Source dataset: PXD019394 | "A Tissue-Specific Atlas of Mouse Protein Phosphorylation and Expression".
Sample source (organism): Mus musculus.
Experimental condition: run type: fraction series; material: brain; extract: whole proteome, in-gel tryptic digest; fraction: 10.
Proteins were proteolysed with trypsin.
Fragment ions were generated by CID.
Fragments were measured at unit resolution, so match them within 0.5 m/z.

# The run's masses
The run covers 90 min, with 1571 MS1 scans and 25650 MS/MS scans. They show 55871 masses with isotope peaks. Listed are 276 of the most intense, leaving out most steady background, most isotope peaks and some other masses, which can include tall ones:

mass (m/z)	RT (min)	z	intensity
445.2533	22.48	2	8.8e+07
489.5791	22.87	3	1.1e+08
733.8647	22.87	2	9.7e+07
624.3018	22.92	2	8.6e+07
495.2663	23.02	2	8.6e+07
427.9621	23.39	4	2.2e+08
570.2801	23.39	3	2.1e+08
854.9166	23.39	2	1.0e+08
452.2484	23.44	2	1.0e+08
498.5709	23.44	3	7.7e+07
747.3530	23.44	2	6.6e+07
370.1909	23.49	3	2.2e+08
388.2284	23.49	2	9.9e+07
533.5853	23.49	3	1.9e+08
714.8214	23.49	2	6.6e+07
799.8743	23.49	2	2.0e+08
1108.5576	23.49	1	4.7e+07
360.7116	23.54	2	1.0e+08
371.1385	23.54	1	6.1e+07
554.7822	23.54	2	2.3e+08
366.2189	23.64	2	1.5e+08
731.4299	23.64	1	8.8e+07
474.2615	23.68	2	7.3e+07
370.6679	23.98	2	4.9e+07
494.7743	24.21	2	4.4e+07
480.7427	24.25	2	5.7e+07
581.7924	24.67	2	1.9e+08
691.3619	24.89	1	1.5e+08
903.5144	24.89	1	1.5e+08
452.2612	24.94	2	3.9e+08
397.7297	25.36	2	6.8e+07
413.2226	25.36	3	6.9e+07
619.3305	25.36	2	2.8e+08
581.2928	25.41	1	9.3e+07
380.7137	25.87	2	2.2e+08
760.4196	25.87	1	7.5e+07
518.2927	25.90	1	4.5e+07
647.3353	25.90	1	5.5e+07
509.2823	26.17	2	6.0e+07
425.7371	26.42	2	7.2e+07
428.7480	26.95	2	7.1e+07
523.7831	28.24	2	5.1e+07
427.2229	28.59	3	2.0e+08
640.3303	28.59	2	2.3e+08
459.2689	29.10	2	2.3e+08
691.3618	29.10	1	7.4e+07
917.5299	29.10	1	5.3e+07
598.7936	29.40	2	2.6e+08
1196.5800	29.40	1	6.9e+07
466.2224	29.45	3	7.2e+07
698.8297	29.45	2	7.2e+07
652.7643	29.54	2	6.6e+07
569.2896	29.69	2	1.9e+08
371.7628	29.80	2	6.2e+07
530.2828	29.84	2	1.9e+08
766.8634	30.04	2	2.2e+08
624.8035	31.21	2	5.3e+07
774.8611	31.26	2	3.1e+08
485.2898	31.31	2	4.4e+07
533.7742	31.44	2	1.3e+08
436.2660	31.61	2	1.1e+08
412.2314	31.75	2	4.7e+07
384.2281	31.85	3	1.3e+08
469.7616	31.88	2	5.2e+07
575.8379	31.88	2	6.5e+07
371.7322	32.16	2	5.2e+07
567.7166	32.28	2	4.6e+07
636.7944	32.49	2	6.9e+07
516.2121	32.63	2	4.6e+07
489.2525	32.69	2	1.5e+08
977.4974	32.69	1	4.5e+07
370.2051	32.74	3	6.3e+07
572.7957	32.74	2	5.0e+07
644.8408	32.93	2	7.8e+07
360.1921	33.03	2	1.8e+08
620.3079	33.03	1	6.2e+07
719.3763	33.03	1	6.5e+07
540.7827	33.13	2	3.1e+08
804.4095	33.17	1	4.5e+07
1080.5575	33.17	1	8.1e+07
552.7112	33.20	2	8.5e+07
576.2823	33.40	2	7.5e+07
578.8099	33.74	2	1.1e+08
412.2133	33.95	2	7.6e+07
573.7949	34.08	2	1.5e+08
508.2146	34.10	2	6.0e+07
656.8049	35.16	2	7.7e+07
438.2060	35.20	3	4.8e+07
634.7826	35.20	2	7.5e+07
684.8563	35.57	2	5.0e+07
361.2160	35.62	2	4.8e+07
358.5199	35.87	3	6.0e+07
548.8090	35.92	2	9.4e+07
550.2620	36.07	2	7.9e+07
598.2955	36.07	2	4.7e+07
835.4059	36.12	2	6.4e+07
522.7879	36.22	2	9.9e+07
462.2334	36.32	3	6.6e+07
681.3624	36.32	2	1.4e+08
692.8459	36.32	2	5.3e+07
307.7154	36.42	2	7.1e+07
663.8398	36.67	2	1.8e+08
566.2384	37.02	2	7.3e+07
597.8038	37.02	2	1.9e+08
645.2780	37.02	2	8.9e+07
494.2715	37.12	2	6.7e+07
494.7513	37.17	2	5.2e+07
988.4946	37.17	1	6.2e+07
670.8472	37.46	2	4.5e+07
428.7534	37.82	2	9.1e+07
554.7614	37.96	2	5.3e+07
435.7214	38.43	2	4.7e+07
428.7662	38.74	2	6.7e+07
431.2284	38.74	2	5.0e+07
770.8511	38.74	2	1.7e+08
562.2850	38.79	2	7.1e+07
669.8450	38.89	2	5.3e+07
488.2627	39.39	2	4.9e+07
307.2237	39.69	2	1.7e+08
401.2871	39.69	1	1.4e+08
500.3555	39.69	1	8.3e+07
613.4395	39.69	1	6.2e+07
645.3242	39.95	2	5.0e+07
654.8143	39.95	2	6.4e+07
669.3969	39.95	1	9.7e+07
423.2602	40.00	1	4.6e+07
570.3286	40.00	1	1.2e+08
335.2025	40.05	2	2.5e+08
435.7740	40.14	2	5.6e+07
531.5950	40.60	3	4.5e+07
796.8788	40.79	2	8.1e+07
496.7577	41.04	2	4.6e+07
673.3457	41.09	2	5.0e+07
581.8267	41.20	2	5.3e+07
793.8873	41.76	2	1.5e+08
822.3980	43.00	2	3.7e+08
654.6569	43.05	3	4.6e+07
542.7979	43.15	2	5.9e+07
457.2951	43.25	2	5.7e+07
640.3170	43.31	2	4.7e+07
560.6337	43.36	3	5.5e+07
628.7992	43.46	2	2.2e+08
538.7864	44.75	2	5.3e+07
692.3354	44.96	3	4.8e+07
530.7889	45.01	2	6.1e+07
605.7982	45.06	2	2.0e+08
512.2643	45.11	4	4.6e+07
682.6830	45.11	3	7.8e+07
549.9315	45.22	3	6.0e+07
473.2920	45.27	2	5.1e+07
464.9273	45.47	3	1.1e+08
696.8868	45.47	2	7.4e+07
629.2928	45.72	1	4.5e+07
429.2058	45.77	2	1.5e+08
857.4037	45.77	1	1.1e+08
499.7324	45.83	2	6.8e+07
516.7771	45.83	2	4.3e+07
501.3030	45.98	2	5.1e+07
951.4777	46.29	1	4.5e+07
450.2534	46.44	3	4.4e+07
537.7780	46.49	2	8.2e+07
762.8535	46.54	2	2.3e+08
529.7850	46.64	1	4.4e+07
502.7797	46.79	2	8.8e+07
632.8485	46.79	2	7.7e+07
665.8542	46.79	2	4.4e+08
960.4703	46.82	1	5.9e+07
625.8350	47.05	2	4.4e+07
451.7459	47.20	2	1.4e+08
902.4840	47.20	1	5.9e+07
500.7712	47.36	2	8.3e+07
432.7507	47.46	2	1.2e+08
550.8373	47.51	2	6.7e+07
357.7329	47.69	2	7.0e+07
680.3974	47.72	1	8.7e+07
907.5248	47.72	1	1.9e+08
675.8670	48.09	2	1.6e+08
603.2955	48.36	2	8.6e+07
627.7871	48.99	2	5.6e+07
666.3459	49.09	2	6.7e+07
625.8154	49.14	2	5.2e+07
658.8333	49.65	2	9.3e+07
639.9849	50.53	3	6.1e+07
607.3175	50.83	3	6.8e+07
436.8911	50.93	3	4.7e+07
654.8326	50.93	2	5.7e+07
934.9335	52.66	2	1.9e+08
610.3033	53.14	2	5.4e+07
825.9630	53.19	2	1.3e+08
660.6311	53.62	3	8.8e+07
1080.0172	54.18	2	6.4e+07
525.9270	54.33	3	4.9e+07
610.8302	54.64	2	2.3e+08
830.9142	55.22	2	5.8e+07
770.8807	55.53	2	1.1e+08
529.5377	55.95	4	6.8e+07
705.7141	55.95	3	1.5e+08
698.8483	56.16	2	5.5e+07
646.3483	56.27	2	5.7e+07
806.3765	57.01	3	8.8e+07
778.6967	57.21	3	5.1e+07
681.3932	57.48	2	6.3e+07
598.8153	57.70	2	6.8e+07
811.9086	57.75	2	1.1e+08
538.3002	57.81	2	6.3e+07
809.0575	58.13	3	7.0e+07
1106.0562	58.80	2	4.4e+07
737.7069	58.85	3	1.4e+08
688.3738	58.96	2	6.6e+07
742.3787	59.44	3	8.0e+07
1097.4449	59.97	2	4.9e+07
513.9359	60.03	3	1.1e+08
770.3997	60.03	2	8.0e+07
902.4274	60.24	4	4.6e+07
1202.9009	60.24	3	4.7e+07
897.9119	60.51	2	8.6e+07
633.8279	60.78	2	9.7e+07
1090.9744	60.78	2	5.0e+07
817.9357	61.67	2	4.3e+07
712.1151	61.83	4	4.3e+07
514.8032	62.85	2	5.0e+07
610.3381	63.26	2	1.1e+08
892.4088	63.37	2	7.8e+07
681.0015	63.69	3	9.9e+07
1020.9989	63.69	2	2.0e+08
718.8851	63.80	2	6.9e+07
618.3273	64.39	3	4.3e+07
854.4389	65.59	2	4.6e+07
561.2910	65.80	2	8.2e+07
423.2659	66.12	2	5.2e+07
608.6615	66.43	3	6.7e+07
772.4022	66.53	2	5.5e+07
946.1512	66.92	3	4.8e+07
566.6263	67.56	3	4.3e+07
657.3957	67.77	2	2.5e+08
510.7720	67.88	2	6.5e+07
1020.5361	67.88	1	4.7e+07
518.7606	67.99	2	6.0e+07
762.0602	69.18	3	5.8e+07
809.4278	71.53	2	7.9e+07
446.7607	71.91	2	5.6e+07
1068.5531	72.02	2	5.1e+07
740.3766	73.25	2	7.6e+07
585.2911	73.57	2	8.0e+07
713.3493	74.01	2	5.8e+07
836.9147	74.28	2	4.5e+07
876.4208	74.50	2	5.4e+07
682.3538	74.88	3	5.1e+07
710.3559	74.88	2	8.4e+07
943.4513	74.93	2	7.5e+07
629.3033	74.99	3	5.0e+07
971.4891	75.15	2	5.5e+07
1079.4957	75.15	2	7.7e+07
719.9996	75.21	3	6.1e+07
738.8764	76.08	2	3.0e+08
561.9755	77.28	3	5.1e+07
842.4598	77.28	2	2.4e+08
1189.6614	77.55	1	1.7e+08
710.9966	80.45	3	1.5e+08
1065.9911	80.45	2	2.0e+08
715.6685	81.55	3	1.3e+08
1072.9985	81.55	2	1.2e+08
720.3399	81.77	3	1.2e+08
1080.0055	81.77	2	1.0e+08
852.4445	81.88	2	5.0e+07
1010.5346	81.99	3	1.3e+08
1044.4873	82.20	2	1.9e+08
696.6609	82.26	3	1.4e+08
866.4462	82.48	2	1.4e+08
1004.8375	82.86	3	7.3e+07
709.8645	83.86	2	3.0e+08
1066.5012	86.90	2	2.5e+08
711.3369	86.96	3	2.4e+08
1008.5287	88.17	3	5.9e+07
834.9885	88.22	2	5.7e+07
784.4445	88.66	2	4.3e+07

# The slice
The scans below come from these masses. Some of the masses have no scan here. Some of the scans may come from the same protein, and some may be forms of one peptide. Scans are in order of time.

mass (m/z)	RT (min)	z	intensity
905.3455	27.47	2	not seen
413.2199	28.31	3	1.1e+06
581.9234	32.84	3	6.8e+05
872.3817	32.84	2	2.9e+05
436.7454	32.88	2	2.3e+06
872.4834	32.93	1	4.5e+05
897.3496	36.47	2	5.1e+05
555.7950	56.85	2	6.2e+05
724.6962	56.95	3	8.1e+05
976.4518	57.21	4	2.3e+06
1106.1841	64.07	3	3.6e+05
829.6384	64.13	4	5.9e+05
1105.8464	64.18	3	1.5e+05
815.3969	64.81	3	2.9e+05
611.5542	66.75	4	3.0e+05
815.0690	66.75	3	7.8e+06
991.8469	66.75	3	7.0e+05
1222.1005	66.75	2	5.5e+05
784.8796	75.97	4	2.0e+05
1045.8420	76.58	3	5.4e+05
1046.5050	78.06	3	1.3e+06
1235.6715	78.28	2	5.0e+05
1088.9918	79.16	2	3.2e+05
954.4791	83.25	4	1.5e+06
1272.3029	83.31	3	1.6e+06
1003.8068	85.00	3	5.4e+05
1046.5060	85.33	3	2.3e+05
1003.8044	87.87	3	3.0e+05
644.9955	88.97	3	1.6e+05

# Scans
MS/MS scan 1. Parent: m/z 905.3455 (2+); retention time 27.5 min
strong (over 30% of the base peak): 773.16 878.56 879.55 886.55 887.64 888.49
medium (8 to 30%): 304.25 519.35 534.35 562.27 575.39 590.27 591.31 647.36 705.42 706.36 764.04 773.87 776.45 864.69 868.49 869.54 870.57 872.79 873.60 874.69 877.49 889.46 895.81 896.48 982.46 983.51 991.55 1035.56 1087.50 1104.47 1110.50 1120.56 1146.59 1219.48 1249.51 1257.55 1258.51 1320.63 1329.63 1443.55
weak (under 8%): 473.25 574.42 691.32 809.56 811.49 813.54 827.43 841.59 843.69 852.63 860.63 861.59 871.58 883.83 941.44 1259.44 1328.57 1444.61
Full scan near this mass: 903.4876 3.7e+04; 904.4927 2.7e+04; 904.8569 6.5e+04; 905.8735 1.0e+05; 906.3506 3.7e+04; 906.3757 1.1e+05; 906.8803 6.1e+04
Possible peptides:
1. TYTDAM[Oxidation]QNYN[Deamidated]GN[Deamidated]DER (favoured)
2. TYTDAM[Oxidation]QNYN[Deamidated]GNDER picked at isotope +1 (outside chance)
A deamidated peptide is hard to tell from a heavier isotope of the unmodified one.
From: Tetraspanin-7 (Tspan7, Q62283)
Explained peaks (best match): y2 (304.25), y4 or b5-H2O (534.35), y5-NH3 (574.42), y13²⁺ (773.16), b7-H2O (809.56), b7 (827.43), y7 (869.54), prec-H2O²⁺ (896.48), b8 (941.44), y8 (983.51), b9-NH3 (1087.50), b9 (1104.47), b10 (1219.48), y10 (1258.51), y11 (1329.63)

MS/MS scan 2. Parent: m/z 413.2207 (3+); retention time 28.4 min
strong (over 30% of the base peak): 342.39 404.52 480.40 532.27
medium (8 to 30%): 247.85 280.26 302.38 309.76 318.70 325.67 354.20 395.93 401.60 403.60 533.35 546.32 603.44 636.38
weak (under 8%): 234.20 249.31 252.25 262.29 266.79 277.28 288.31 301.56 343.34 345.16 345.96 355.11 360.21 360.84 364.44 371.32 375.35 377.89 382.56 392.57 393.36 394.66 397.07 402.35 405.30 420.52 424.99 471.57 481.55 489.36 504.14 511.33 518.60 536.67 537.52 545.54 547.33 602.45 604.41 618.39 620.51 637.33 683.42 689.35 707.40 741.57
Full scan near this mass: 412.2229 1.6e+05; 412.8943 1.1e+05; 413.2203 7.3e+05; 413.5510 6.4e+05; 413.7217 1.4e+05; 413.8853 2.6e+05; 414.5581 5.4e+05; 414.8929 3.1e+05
Possible peptides:
1. KQIYSVDQTR (outside chance)
From: 1-phosphatidylinositol 4,5-bisphosphate phosphodiesterase gamma-2 (Plcg2, Q8CIH5), if the peptide is right
Explained peaks: y5²⁺ (309.76), a3 (342.39), y3 (404.52), b9²⁺ (532.27), y9-H2O²⁺ (546.32), y5 (618.39)

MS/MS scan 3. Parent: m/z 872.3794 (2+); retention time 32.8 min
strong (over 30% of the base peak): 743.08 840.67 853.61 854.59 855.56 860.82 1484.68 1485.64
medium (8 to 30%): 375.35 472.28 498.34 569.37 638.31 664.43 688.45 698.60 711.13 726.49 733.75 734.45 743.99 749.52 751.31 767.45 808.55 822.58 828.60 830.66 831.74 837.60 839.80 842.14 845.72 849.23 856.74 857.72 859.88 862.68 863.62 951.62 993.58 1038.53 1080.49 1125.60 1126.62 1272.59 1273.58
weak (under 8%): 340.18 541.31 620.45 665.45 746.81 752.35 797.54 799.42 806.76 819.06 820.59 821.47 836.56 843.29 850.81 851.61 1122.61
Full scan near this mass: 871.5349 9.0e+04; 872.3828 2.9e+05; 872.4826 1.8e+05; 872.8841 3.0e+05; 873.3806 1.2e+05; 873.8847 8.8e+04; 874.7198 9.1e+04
Possible peptides:
1. MKPDFSSAESPEM[Oxidation]SGK (secure)
From: Dehydrogenase/reductase SDR family member 1 (Dhrs1, Q99L04)
Explained peaks: b3-NH3 (340.18), b4 (472.28), y6 (664.43), y6+i (665.45), b6-H2O (688.45), y14²⁺ (743.08), y7 (751.31), y7+i (752.35), b15²⁺ (799.42), a8 (836.56), prec-H2O²⁺ (863.62), y9 (951.62), b9 (993.58), y10 (1038.53), b10 (1080.49), y11 (1125.60), y11+i (1126.62), y12 (1272.59), y14 (1484.68), y14+i (1485.64)

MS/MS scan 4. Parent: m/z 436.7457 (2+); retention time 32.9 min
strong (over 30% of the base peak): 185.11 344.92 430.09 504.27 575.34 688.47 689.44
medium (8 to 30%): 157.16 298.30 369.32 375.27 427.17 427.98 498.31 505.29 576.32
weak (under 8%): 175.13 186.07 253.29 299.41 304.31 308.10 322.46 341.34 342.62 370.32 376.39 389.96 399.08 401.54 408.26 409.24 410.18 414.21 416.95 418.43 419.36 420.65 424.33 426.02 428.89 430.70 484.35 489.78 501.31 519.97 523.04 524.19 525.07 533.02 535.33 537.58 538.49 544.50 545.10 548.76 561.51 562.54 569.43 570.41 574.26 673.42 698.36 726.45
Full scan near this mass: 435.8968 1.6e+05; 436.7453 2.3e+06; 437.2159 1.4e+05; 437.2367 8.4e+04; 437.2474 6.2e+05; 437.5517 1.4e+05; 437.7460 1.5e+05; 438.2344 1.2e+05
Possible peptides:
1. ALLAEAER (secure)
From: Alpha-soluble NSF attachment protein (Napa, Q9DB05)
Explained peaks: a2 or y1-H2O (157.16), y1 (175.13), b2 (185.11), b3 (298.30), y2 (304.31), a4 (341.34), y6²⁺ (344.92), b4 (369.32), b4+i (370.32), y3 (375.27), y3+i (376.39), prec-H2O²⁺ (427.98), b5 (498.31), y4 (504.27), y4+i (505.29), b6 (569.43), b6+i (570.41), y5 (575.34), y5+i (576.32), y6 (688.47), y6+i (689.44), b7 (698.36)

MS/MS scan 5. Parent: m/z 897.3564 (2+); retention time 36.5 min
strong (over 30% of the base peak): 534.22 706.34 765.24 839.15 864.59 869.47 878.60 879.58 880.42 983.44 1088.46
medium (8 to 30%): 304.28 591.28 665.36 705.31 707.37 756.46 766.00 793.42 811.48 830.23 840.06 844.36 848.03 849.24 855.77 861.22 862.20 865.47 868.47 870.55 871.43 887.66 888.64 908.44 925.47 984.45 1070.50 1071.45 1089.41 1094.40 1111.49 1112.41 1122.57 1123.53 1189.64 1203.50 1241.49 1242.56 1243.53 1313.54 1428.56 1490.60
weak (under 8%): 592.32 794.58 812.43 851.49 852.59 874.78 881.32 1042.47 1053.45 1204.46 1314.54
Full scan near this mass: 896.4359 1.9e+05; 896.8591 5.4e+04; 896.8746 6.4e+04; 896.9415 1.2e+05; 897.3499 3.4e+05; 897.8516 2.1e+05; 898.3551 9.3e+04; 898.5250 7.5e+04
Possible peptides:
1. TYTDAMQNYN[Deamidated]GN[Deamidated]DER (secure)
From: Tetraspanin-7 (Tspan7, Q62283)
Explained peaks: y2 (304.28), y4 (534.22), y5 (591.28), y5+i (592.32), b6-H2O (665.36), y6 (706.34), y6+i (707.37), y13-H2O²⁺ (756.46), y13²⁺ (765.24), b7-H2O (793.42), b7-H2O+i (794.58), b7 (811.48), b7+i (812.43), y7-H2O (851.49), y7 (869.47), y7+i (870.55), b8-NH3 (908.44), b8 (925.47), y8 (983.44), y8+i (984.45), b9-H2O (1070.50), b9-NH3 (1071.45), b9 (1088.46), b9+i (1089.41), y9 (1111.49), y9+i (1112.41), b10 (1203.50), b10+i (1204.46), y10 (1242.56), y11 (1313.54), y11+i (1314.54), y12 (1428.56), b13 (1490.60)

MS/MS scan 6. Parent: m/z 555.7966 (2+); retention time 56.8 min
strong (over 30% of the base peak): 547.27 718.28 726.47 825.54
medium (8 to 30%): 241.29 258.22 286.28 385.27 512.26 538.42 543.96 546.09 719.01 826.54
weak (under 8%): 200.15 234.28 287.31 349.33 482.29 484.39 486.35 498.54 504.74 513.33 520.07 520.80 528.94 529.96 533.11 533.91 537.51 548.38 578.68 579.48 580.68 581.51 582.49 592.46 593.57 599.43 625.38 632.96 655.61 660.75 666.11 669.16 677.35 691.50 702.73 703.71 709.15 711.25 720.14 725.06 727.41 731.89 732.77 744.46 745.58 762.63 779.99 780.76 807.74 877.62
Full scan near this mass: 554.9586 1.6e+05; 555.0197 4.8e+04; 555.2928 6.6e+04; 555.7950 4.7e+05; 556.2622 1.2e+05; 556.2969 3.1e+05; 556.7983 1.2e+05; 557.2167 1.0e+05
Possible peptides:
1. WVVTLYN[Deamidated]SK (secure)
From: Dehydrogenase/reductase SDR family member 1 (Dhrs1, Q99L04)
Explained peaks: y2 (234.28), a2 (258.22), b2 (286.28), y3 (349.33), b3 (385.27), b4 (486.35), y4 (512.26), y4+i (513.33), prec-H2O²⁺ (547.27), b5-H2O (581.51), b5 (599.43), y5 (625.38), y6 (726.47), y6+i (727.41), b6-H2O (744.46), b6 (762.63), y7 (825.54), y7+i (826.54), b7 (877.62)

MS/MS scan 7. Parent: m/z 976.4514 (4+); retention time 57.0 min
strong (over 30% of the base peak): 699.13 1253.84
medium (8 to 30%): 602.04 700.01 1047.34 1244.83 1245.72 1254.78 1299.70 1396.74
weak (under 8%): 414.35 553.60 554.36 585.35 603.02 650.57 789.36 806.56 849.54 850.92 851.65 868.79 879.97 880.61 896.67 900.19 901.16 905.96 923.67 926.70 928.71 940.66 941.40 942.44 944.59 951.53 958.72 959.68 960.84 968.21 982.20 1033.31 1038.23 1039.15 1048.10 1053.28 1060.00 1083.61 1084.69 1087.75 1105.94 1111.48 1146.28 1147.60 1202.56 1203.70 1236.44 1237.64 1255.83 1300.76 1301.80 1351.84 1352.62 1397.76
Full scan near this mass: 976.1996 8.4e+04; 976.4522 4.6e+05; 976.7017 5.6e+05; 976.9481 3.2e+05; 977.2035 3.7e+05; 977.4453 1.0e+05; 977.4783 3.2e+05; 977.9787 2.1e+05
Possible peptides:
1. AAEAAASAYYNPGN[Deamidated]PHNVYMPTSQPPPPPYYPPEDK (uncertain)
2. AAEAAASAYYNPGNPHN[Deamidated]VYMPTSQPPPPPYYPPEDK (outside chance)
3. AAEAAASAYYN[Deamidated]PGNPHNVYMPTSQPPPPPYYPPEDK (outside chance)
4. AAEAAASAYYNPGNPHNVYMPTSQPPPPPYYPPEDK picked at isotope +1 (outside chance)
From: WW domain-binding protein 2 (Wbp2, P97765), if the peptide is right
Explained peaks (best match): b5 (414.35), y5 (585.35), y10²⁺ (602.04), y12²⁺ (699.13), b10-H2O (951.53), b20²⁺ (1047.34), b11 (1083.61), b11+i (1084.69), y10 (1202.56), y10+i (1203.70), b13 (1237.64), b24²⁺ (1253.84), y11 (1299.70), y11+i (1300.76), b14 (1352.62), y12 (1396.74), y12+i (1397.76)

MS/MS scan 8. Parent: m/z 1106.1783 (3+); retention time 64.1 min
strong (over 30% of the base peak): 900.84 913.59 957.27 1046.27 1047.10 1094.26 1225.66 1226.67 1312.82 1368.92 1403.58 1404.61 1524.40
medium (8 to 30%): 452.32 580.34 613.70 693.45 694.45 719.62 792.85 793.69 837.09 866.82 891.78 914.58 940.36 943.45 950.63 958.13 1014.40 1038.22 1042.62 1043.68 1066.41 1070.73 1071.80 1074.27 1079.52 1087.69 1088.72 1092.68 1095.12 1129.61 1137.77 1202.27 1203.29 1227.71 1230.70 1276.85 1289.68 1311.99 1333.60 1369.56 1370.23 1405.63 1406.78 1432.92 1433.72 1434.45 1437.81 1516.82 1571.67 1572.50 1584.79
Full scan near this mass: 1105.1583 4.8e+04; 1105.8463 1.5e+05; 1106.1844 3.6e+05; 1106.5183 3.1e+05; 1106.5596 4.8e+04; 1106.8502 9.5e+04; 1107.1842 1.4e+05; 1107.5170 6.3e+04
Possible peptides:
1. LRPHFLSVC[Carbamidomethyl]DPDFSQ[Deamidated]INC[Carbamidomethyl]SEGYIQNYR (favoured)
2. LRPHFLSVC[Carbamidomethyl]DPDFSQIN[Deamidated]C[Carbamidomethyl]SEGYIQNYR (outside chance)
These differ only in where the modification sits.
From: Phospholipid phosphatase 3 (Plpp3, Q99JY8), if the peptide is right
Explained peaks (best match): y3 (452.32), y4 (580.34), y5 (693.45), y5+i (694.45), b12²⁺ (719.62), b13²⁺ (792.85), y14²⁺ (866.82), b15²⁺ (900.84), y7 (913.59), y7+i (914.58), y15²⁺ (940.36), b8 (950.63), b16²⁺ (957.27), b17²⁺ (1014.40), y8 (1042.62), y17²⁺ (1046.27), b9-H2O (1092.68), y9 (1129.61), b10 (1225.66), b10+i (1226.67), y10 (1289.68), b22²⁺ (1312.82), y22²⁺ (1333.60), b23²⁺ (1368.92), y11 (1403.58), y11+i (1404.61), b12 (1437.81), y12 (1516.82), y25²⁺ (1524.40), b26²⁺ (1571.67), b13 (1584.79)

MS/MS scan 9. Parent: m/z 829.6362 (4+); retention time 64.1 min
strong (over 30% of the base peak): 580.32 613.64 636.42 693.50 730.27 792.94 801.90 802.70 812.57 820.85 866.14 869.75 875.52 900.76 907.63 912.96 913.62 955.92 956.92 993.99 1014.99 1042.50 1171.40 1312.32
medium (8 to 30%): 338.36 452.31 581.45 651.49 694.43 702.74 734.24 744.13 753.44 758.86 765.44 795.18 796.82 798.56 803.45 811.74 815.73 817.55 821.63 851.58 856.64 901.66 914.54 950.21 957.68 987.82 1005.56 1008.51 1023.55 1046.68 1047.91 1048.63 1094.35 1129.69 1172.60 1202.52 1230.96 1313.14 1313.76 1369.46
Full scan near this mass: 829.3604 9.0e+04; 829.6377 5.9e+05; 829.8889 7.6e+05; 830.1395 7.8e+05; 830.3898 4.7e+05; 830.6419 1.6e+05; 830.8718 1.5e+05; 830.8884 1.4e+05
Possible peptides:
1. LRPHFLSVC[Carbamidomethyl]DPDFSQINC[Carbamidomethyl]SEGYIQNYR (secure)
From: Phospholipid phosphatase 3 (Plpp3, Q99JY8)
Explained peaks: y2 (338.36), y3 (452.31), y4 (580.32), y4+i (581.45), b10²⁺ (613.64), b5 (651.49), y5 (693.50), y5+i (694.43), y12²⁺ or b19³⁺ (758.86), b13²⁺ (792.94), b20³⁺ (801.90), b21³⁺ (820.85), b7 (851.58), y6 (856.64), b15²⁺ (900.76), b23³⁺ (912.96), y7 (913.62), y7+i (914.54), y8 (1042.50), b18²⁺ (1094.35), y9 (1129.69), b20²⁺ (1202.52), b21²⁺ (1230.96), b22²⁺ (1312.32)

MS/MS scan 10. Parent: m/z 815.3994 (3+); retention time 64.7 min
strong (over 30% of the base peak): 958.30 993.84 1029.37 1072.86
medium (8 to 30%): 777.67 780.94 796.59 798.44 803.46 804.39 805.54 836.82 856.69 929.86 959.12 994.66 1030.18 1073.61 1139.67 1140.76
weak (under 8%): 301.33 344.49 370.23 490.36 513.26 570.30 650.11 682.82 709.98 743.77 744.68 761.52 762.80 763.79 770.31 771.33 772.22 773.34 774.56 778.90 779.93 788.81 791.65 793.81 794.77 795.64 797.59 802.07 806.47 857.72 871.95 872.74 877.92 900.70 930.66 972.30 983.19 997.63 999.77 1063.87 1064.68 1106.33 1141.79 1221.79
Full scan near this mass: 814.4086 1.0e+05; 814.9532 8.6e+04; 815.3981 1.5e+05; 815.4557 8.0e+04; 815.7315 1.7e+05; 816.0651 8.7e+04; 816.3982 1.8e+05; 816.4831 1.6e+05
Possible peptides:
1. NWSAAGN[Deamidated]AFC[Carbamidomethyl]QAAQLHLQLQSK (favoured)
From: Alpha-soluble NSF attachment protein (Napa, Q9DB05), if the peptide is right
Explained peaks: b3-H2O (370.23), b5-NH3 (513.26), b6-NH3 (570.30), y12²⁺ (682.82), b8 (773.34), y21³⁺ (777.67), b15²⁺ (796.59), y14²⁺ (836.82), y15²⁺ (871.95), y16²⁺ (929.86), y17²⁺ (958.30), y18²⁺ (993.84), y19²⁺ (1029.37), y20²⁺ (1072.86), b21-H2O²⁺ (1140.76)

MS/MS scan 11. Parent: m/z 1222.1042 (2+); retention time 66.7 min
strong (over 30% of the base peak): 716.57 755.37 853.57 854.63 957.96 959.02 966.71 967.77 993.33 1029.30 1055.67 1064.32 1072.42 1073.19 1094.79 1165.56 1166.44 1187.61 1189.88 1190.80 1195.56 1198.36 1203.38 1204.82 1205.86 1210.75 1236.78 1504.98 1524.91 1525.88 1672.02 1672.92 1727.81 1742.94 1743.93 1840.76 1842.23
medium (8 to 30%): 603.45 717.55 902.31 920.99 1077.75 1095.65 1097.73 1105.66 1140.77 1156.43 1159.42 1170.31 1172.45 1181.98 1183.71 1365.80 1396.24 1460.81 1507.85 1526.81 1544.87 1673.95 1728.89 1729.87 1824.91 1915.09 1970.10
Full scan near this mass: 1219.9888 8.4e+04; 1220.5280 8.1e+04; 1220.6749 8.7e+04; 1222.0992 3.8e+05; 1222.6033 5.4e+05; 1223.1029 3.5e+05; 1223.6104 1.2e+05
Possible peptides:
1. NWSAAGNAFC[Carbamidomethyl]QAAQLHLQLQSK (secure)
From: Alpha-soluble NSF attachment protein (Napa, Q9DB05)
Explained peaks: y5 (603.45), y6 (716.57), y6+i (717.55), y7 (853.57), y7+i (854.63), y17²⁺ (957.96), y8 (966.71), y18²⁺ (993.33), y20²⁺ (1072.42), y9-NH3 (1077.75), y9 (1094.79), y9+i (1095.65), b20²⁺ (1105.66), y21-H2O²⁺ (1156.43), y11 (1236.78), b14-NH3 (1460.81), y13-NH3 (1507.85), y13 (1524.91), y14 (1672.02), y14+i (1672.92), b16 (1727.81), b16+i (1728.89), y15 (1742.94), y15+i (1743.93)

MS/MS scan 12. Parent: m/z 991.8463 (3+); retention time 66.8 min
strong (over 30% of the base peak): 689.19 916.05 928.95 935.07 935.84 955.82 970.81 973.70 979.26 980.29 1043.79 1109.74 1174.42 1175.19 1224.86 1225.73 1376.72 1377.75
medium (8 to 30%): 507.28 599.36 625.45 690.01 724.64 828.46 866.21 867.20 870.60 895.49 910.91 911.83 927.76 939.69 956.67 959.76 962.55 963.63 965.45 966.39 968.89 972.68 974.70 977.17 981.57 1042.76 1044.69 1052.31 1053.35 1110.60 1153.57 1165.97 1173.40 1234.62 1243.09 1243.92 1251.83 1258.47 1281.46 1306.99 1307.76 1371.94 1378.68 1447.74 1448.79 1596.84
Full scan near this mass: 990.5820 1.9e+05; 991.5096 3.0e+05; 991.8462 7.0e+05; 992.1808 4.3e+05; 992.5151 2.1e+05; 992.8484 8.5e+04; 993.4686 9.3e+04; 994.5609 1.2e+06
Possible peptides:
1. GLGPSLTEDQPGPYLAPGLLGSNIHQQGR picked at isotope +1 (favoured)
2. GLGPSLTEDQPGPYLAPGLLGSN[Deamidated]IHQQGR (outside chance)
From: Bcl2-associated agonist of cell death (Bad, Q61337), if the peptide is right
Explained peaks (best match): b6-H2O (507.28), y5 (625.45), y13²⁺ (689.19), y14²⁺ (724.64), b18-H2O²⁺ (867.20), b9 (870.60), y17²⁺ (910.91), y26³⁺ (916.05), y27³⁺ (935.07), y18²⁺ or y8 (939.69), y28³⁺ (972.68), b20-H2O²⁺ (980.29), b10-NH3 (981.57), y20²⁺ or b22-H2O²⁺ (1052.31), y10 or y21²⁺ (1109.74), y22²⁺ (1174.42), y23²⁺ (1224.86), b25²⁺ (1243.09), y24²⁺ (1281.46), y13 (1376.72), y13+i (1377.75), y14 (1447.74), y14+i (1448.79), b16 (1596.84)

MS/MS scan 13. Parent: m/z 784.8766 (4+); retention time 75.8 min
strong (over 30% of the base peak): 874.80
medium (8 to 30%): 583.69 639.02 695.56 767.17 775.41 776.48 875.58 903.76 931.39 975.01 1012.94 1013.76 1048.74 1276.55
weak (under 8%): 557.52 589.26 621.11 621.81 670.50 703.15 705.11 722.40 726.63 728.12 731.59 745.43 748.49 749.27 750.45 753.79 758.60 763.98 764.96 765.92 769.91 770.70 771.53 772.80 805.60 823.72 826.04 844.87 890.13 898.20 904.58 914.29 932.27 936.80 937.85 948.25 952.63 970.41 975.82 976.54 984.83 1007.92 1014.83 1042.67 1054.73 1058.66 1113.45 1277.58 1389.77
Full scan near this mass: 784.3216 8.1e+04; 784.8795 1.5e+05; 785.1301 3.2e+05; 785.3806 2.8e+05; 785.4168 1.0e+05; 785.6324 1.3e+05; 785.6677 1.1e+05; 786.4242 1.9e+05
Possible peptides:
1. DVDVQIDQEAYLPEEIAGGVEIYN[Deamidated]GDRK (uncertain)
From: V-type proton ATPase subunit E 1 (Atp6v1e1, P50518), if the peptide is right
Explained peaks: y16³⁺ (583.69), b11²⁺ (639.02), b12²⁺ (695.56), y15²⁺ (826.04), y16²⁺ (874.80), y24³⁺ (903.76), y17²⁺ (931.39), y26³⁺ (975.01), y18²⁺ or b19-H2O²⁺ (1012.94), b10 (1113.45), b11 (1276.55), b11+i (1277.58), b12 (1389.77)

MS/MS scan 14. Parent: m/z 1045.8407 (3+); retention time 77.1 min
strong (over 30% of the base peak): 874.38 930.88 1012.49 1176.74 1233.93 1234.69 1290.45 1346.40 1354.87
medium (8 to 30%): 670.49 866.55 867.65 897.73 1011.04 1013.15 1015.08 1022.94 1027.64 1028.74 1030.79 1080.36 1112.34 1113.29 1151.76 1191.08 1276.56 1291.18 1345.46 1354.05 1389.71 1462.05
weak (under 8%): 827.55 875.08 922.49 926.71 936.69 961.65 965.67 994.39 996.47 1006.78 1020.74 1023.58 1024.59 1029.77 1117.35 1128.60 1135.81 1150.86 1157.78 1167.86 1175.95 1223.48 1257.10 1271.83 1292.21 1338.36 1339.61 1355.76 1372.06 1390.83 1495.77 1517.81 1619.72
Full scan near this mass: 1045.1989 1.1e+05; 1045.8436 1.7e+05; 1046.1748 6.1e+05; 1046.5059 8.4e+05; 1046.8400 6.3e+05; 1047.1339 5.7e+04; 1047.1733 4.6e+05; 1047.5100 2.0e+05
Possible peptides:
1. DVDVQIDQEAYLPEEIAGGVEIYNGDRK (probable)
From: V-type proton ATPase subunit E 1 (Atp6v1e1, P50518)
Explained peaks: b6 (670.49), y16²⁺ (874.38), y17²⁺ (930.88), y8 (994.39), y18²⁺ (1012.49), b19-H2O²⁺ (1013.15), y20²⁺ (1112.34), y22²⁺ (1233.93), b11 (1276.56), y23²⁺ (1290.45), y24²⁺ (1354.05), b12 (1389.71), b12+i (1390.83)

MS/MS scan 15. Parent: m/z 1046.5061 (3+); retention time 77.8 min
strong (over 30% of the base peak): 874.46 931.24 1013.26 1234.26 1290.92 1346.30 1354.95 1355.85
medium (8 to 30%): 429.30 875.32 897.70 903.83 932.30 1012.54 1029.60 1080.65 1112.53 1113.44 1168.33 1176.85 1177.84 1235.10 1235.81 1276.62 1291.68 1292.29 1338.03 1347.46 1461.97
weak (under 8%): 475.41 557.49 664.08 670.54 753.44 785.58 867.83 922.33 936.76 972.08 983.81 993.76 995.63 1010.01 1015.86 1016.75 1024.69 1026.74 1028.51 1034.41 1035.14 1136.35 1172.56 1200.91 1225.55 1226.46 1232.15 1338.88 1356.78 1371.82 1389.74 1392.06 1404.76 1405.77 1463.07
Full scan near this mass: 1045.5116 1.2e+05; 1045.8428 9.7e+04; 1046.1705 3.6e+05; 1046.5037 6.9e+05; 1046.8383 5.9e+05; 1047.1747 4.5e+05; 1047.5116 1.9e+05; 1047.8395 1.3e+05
Possible peptides:
1. DVDVQIDQEAYLPEEIAGGVEIYN[Deamidated]GDRK picked at isotope +1 (probable)
From: V-type proton ATPase subunit E 1 (Atp6v1e1, P50518)
Explained peaks: b4 (429.30), y4 (475.41), b6 (670.54), y6 (753.44), b7 (785.58), y16²⁺ (874.46), y24-H2O³⁺ (897.70), y24³⁺ (903.83), y17²⁺ (931.24), b18²⁺ (993.76), y8 (995.63), y18²⁺ (1012.54), y20²⁺ (1112.53), b10 (1113.44), b21²⁺ (1136.35), y21²⁺ (1176.85), y22²⁺ (1234.26), b11 (1276.62), y23²⁺ (1290.92), y24²⁺ (1354.95), b12-H2O (1371.82), b12 (1389.74), y26²⁺ (1461.97)

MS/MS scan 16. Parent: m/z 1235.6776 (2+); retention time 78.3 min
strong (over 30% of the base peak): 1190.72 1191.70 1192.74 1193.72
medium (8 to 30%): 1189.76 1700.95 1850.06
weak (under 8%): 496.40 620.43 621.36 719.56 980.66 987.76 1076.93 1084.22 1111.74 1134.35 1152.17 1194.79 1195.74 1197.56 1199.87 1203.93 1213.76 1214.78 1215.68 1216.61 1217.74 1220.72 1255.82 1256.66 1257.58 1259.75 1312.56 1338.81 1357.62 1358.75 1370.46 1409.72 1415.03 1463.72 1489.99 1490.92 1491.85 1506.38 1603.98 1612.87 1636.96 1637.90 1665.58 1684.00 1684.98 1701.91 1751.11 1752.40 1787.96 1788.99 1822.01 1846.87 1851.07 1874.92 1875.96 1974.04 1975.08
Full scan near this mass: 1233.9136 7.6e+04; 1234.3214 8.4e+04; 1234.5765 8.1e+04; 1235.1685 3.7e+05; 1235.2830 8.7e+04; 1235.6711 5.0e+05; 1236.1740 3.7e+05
Possible peptides:
1. GLIVIVSSPGGLQHMFNVPYGVGK picked at isotope +1 (probable)
From: Dehydrogenase/reductase SDR family member 1 (Dhrs1, Q99L04)
Explained peaks: y6 (620.43), y6+i (621.36), b15 (1489.99), b15+i (1490.92), b16 (1636.96), b16+i (1637.90), y16 (1700.95), y16+i (1701.91), y17 (1787.96), y17+i (1788.99), b18 (1850.06), b18+i (1851.07)

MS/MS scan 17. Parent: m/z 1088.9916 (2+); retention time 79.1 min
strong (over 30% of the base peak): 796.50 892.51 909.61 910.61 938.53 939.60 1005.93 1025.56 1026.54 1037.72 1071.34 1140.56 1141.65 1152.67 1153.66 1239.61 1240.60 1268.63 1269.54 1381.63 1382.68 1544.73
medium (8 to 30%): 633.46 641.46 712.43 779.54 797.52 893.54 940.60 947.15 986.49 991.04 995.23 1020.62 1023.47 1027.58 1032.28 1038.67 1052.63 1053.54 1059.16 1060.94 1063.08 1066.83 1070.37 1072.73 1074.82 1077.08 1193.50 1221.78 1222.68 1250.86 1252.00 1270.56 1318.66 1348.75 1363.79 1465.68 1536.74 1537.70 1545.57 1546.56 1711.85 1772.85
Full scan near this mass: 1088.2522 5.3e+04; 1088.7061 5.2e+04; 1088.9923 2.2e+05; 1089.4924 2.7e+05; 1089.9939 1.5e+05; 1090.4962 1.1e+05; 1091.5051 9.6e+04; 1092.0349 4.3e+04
Possible peptides:
1. EYLNLYLQDSPEAC[Propionamide]DYGL (uncertain)
From: Glutathione S-transferase omega-1 (Gsto1, O09131), if the peptide is right
Explained peaks: b5 (633.46), y5 (641.46), y6 (712.43), b6-NH3 (779.54), b6 (796.50), b6+i (797.52), b7-NH3 (892.51), b7-NH3+i (893.54), b7 (909.61), b7+i (910.61), y8 (938.53), y8+i (939.60), b8-NH3 (1020.62), y9 (1025.56), y9+i (1026.54), b8 (1037.72), b8+i (1038.67), y10 (1140.56), y10+i (1141.65), b9 (1152.67), b9+i (1153.66), b10-H2O (1221.78), b10 (1239.61), b10+i (1240.60), y11 (1268.63), y11+i (1269.54), b11-H2O (1318.66), y12 (1381.63), y12+i (1382.68), b12 (1465.68), b13 (1536.74), b13+i (1537.70), y13 (1544.73), y13+i (1545.57)

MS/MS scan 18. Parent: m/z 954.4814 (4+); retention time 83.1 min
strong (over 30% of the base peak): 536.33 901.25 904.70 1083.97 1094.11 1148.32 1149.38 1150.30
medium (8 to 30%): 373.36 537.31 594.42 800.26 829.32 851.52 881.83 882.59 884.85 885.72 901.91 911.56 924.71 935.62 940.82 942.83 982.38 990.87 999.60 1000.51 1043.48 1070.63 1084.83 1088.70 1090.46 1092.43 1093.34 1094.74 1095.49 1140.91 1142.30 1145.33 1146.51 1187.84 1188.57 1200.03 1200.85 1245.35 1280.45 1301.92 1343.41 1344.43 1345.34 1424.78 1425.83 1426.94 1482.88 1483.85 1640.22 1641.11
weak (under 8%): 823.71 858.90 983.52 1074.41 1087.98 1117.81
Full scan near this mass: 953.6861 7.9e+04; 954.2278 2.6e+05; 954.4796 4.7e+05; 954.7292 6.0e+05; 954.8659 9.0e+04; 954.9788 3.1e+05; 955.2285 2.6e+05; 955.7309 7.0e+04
Possible peptides:
1. NPLGLVPVLENSQGHLVTESVITC[Carbamidomethyl]EYLDEAYPEK picked at isotope +1 (outside chance)
2. NPLGLVPVLEN[Deamidated]SQGHLVTESVITC[Carbamidomethyl]EYLDEAYPEK (outside chance)
3. NPLGLVPVLENSQ[Deamidated]GHLVTESVITC[Carbamidomethyl]EYLDEAYPEK (outside chance)
4. N[Deamidated]PLGLVPVLENSQGHLVTESVITC[Carbamidomethyl]EYLDEAYPEK (outside chance)
From: Glutathione S-transferase omega-1 (Gsto1, O09131), if the peptide is right
Explained peaks (best match): y3 (373.36), y4 (536.33), y4+i (537.31), b6 (594.42), y7 (851.52), b17²⁺ (884.85), b19-H2O²⁺ (990.87), b19²⁺ (999.60), b20²⁺ (1043.48), y28³⁺ (1074.41), b21-H2O²⁺ (1083.97), y30³⁺ (1145.33), b22²⁺ (1149.38), b23²⁺ (1200.03), b25²⁺ (1344.43), b26²⁺ (1425.83), b30²⁺ (1640.22)

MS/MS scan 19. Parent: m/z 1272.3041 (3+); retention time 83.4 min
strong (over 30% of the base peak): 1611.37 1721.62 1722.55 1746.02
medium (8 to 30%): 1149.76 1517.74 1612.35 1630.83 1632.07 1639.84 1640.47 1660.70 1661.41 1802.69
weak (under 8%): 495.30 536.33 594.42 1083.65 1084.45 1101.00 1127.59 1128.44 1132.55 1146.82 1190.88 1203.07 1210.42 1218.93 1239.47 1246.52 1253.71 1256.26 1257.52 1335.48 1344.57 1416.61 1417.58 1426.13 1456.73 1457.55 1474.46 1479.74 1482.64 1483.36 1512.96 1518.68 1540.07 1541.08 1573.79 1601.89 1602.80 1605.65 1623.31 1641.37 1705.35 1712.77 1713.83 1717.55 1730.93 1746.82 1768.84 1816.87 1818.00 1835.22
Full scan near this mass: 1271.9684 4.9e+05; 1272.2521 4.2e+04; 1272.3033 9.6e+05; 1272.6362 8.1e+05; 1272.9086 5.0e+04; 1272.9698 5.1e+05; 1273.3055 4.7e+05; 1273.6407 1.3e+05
Possible peptides:
1. NPLGLVPVLENSQ[Deamidated]GHLVTESVITC[Carbamidomethyl]EYLDEAYPEK (uncertain)
2. NPLGLVPVLEN[Deamidated]SQGHLVTESVITC[Carbamidomethyl]EYLDEAYPEK (outside chance)
These differ only in where the modification sits.
From: Glutathione S-transferase omega-1 (Gsto1, O09131)
Explained peaks (best match): b5 (495.30), y4 (536.33), b6 (594.42), y9 (1127.59), b11 (1146.82), b22²⁺ (1149.76), y23²⁺ (1335.48), y11 (1416.61), y25²⁺ (1456.73), y12 (1517.74), y12+i (1518.68), y28²⁺ (1611.37), y13 (1630.83), b30²⁺ (1640.47), y29²⁺ (1660.70), y30²⁺ (1717.55), b31²⁺ (1721.62), y31²⁺ (1746.02), b17 (1768.84), y32²⁺ (1802.69), y15 (1816.87), y15+i (1818.00), b33²⁺ (1835.22)

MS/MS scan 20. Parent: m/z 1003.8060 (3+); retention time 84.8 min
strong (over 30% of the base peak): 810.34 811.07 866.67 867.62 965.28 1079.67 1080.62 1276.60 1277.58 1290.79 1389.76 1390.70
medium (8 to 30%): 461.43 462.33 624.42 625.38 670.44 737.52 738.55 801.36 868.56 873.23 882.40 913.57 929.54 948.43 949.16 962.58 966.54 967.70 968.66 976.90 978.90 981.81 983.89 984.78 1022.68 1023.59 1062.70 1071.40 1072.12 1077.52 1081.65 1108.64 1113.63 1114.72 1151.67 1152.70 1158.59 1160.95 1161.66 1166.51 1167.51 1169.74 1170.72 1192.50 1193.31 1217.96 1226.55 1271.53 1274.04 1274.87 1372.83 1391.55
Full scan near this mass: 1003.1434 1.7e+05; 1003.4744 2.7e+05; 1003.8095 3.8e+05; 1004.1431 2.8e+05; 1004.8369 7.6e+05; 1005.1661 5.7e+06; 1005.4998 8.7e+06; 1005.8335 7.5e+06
Possible peptides:
1. DVDVQIDQEAYLPEEIAGGVEIYN[Deamidated]GDR picked at isotope +1 (probable)
From: V-type proton ATPase subunit E 1 (Atp6v1e1, P50518)
Explained peaks: y4 (462.33), y5 (625.38), b6 (670.44), y15²⁺ (810.34), b15²⁺ (873.23), b8 (913.57), b16²⁺ (929.54), b17²⁺ (965.28), y8 (966.54), y8+i (967.70), y9 (1023.59), y10 (1080.62), y10+i (1081.65), b10 (1113.63), b10+i (1114.72), y11 (1151.67), y11+i (1152.70), b11 (1276.60), b11+i (1277.58), y23²⁺ (1290.79), b12 (1389.76), b12+i (1390.70)

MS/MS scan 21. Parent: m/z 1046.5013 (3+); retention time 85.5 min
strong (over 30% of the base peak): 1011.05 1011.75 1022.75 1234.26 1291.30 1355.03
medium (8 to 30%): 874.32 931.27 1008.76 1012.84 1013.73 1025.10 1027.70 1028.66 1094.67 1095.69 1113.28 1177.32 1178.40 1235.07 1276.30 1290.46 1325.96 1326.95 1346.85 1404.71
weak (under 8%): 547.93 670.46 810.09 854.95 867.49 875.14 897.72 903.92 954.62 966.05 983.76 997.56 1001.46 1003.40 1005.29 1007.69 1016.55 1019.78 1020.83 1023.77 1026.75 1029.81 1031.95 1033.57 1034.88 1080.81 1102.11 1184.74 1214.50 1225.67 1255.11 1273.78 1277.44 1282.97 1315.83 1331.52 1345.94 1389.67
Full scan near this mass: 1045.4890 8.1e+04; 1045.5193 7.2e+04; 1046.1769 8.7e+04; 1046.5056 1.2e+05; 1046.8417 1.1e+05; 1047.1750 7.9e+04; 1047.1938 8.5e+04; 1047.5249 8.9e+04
Possible peptides:
1. DVDVQIDQEAYLPEEIAGGVEIYN[Deamidated]GDRK picked at isotope +1 (favoured)
From: V-type proton ATPase subunit E 1 (Atp6v1e1, P50518), if the peptide is right
Explained peaks: y16²⁺ (874.32), y17²⁺ (931.27), b10 (1113.28), y22²⁺ (1234.26), b11 (1276.30), b11+i (1277.44), y23²⁺ (1290.46), b24²⁺ (1331.52), y24²⁺ (1355.03), b12 (1389.67)

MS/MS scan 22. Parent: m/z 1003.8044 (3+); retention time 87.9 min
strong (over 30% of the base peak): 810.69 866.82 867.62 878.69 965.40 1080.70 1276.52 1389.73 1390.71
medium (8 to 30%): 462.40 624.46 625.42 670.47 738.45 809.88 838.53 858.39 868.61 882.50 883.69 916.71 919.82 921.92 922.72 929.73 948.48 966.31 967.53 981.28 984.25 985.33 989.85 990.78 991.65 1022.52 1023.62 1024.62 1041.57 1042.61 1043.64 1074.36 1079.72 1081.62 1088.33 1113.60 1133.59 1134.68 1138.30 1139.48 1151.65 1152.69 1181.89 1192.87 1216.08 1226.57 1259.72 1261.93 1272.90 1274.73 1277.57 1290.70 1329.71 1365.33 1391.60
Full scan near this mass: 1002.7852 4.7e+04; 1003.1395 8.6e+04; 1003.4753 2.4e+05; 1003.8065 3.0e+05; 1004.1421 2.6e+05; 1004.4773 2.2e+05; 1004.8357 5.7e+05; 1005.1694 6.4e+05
Possible peptides:
1. DVDVQIDQEAYLPEEIAGGVEIYN[Deamidated]GDR picked at isotope +1 (probable)
From: V-type proton ATPase subunit E 1 (Atp6v1e1, P50518)
Explained peaks: y4 (462.40), y5 (625.42), b6 (670.47), y6 (738.45), y15²⁺ (810.69), y16²⁺ (866.82), b16²⁺ (929.73), y17²⁺ or y8-H2O (948.48), b17²⁺ (965.40), y18²⁺ (984.25), y9 (1023.62), y9+i (1024.62), y10 (1080.70), y10+i (1081.62), b10 (1113.60), y11-H2O (1133.59), y11 (1151.65), y11+i (1152.69), b22²⁺ (1192.87), y23²⁺ (1290.70), b12 (1389.73), b12+i (1390.71)

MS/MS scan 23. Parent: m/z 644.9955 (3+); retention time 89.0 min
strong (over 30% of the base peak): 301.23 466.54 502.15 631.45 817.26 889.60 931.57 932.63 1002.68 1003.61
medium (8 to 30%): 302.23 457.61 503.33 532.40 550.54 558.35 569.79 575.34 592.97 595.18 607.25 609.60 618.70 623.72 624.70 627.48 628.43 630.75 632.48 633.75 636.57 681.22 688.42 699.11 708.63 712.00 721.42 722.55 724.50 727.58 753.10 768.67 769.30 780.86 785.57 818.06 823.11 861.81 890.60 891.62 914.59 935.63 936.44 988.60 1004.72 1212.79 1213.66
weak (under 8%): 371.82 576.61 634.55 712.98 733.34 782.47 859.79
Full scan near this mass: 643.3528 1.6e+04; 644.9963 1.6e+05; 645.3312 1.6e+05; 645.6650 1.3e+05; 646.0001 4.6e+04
Possible peptides:
1. APFSELPFLPLYQEPGQ (probable)
From: Isoform 2 of Nuclear receptor-interacting protein 2 (Nrip2, Q9JHR9-2)
Explained peaks: y3 (301.23), b7²⁺ (371.82), b9²⁺ (502.15), b5 (532.40), b10²⁺ (550.54), y5 (558.35), b11²⁺ (607.25), b6-H2O (627.48), b12²⁺ (688.42), y6 (721.42), y6+i (722.55), b7-H2O (724.50), b14²⁺ (817.26), b8 (889.60), b8+i (890.60), y8 (931.57), y8+i (932.63), b9 (1002.68), b9+i (1003.61), b11 (1212.79)

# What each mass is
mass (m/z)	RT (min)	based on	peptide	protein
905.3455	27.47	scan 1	TYTDAM[Oxidation]QNYN[Deamidated]GN[Deamidated]DER (uncertain)	Tspan7
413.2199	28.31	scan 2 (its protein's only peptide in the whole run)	KQIYSVDQTR (only a guess)	Plcg2, if the peptide is right (rests on one peptide)
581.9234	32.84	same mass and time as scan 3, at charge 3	MKPDFSSAESPEM[Oxidation]SGK	Dhrs1
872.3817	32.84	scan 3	MKPDFSSAESPEM[Oxidation]SGK	Dhrs1
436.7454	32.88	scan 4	ALLAEAER	Napa
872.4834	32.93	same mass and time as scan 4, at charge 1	ALLAEAER	Napa
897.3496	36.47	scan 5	TYTDAMQNYN[Deamidated]GN[Deamidated]DER	Tspan7
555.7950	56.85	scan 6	WVVTLYN[Deamidated]SK	Dhrs1
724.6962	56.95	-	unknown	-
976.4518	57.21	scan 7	AAEAAASAYYNPGN[Deamidated]PHNVYMPTSQPPPPPYYPPEDK (only a guess)	Wbp2, if the peptide is right
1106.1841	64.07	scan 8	LRPHFLSVC[Carbamidomethyl]DPDFSQ[Deamidated]INC[Carbamidomethyl]SEGYIQNYR (uncertain)	Plpp3, if the peptide is right
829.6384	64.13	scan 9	LRPHFLSVC[Carbamidomethyl]DPDFSQINC[Carbamidomethyl]SEGYIQNYR	Plpp3
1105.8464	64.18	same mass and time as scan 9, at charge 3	LRPHFLSVC[Carbamidomethyl]DPDFSQINC[Carbamidomethyl]SEGYIQNYR	Plpp3
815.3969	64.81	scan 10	NWSAAGN[Deamidated]AFC[Carbamidomethyl]QAAQLHLQLQSK (uncertain)	Napa, if the peptide is right
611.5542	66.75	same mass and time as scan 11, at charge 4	NWSAAGNAFC[Carbamidomethyl]QAAQLHLQLQSK	Napa
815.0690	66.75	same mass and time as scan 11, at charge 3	NWSAAGNAFC[Carbamidomethyl]QAAQLHLQLQSK	Napa
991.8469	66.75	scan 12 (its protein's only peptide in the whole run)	GLGPSLTEDQPGPYLAPGLLGSNIHQQGR picked at isotope +1 (uncertain)	Bad, if the peptide is right (rests on one peptide)
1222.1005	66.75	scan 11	NWSAAGNAFC[Carbamidomethyl]QAAQLHLQLQSK	Napa
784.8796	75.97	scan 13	DVDVQIDQEAYLPEEIAGGVEIYN[Deamidated]GDRK (only a guess)	Atp6v1e1, if the peptide is right
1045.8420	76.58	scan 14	DVDVQIDQEAYLPEEIAGGVEIYNGDRK	Atp6v1e1
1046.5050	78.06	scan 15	DVDVQIDQEAYLPEEIAGGVEIYN[Deamidated]GDRK picked at isotope +1	Atp6v1e1
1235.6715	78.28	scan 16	GLIVIVSSPGGLQHMFNVPYGVGK picked at isotope +1	Dhrs1
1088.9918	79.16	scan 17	EYLNLYLQDSPEAC[Propionamide]DYGL (only a guess)	Gsto1, if the peptide is right
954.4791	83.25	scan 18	NPLGLVPVLENSQGHLVTESVITC[Carbamidomethyl]EYLDEAYPEK picked at isotope +1 (only a guess)	Gsto1, if the peptide is right
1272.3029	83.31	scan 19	NPLGLVPVLENSQ[Deamidated]GHLVTESVITC[Carbamidomethyl]EYLDEAYPEK (site uncertain)	Gsto1
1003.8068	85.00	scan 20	DVDVQIDQEAYLPEEIAGGVEIYN[Deamidated]GDR picked at isotope +1	Atp6v1e1
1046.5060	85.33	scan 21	DVDVQIDQEAYLPEEIAGGVEIYN[Deamidated]GDRK picked at isotope +1 (uncertain)	Atp6v1e1, if the peptide is right
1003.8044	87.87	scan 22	DVDVQIDQEAYLPEEIAGGVEIYN[Deamidated]GDR picked at isotope +1	Atp6v1e1
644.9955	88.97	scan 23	APFSELPFLPLYQEPGQ	Nrip2

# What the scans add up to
- Scans 3, 6 and 16: 3 peptides of Dehydrogenase/reductase SDR family member 1 (Dhrs1, Q99L04). These scans cover residues 144-167, 219-234 and 304-312 of its 313 residues.
- Scans 4 and 11: 2 peptides of Alpha-soluble NSF attachment protein (Napa, Q9DB05). These scans cover residues 12-19 and 57-78 of its 295 residues. Scan 10 may belong here too.
- Scans 14, 15, 20 and 22: 2 peptides of V-type proton ATPase subunit E 1 (Atp6v1e1, P50518). These scans cover residues 162-189 of its 226 residues. Scans 13 and 21 may belong here too.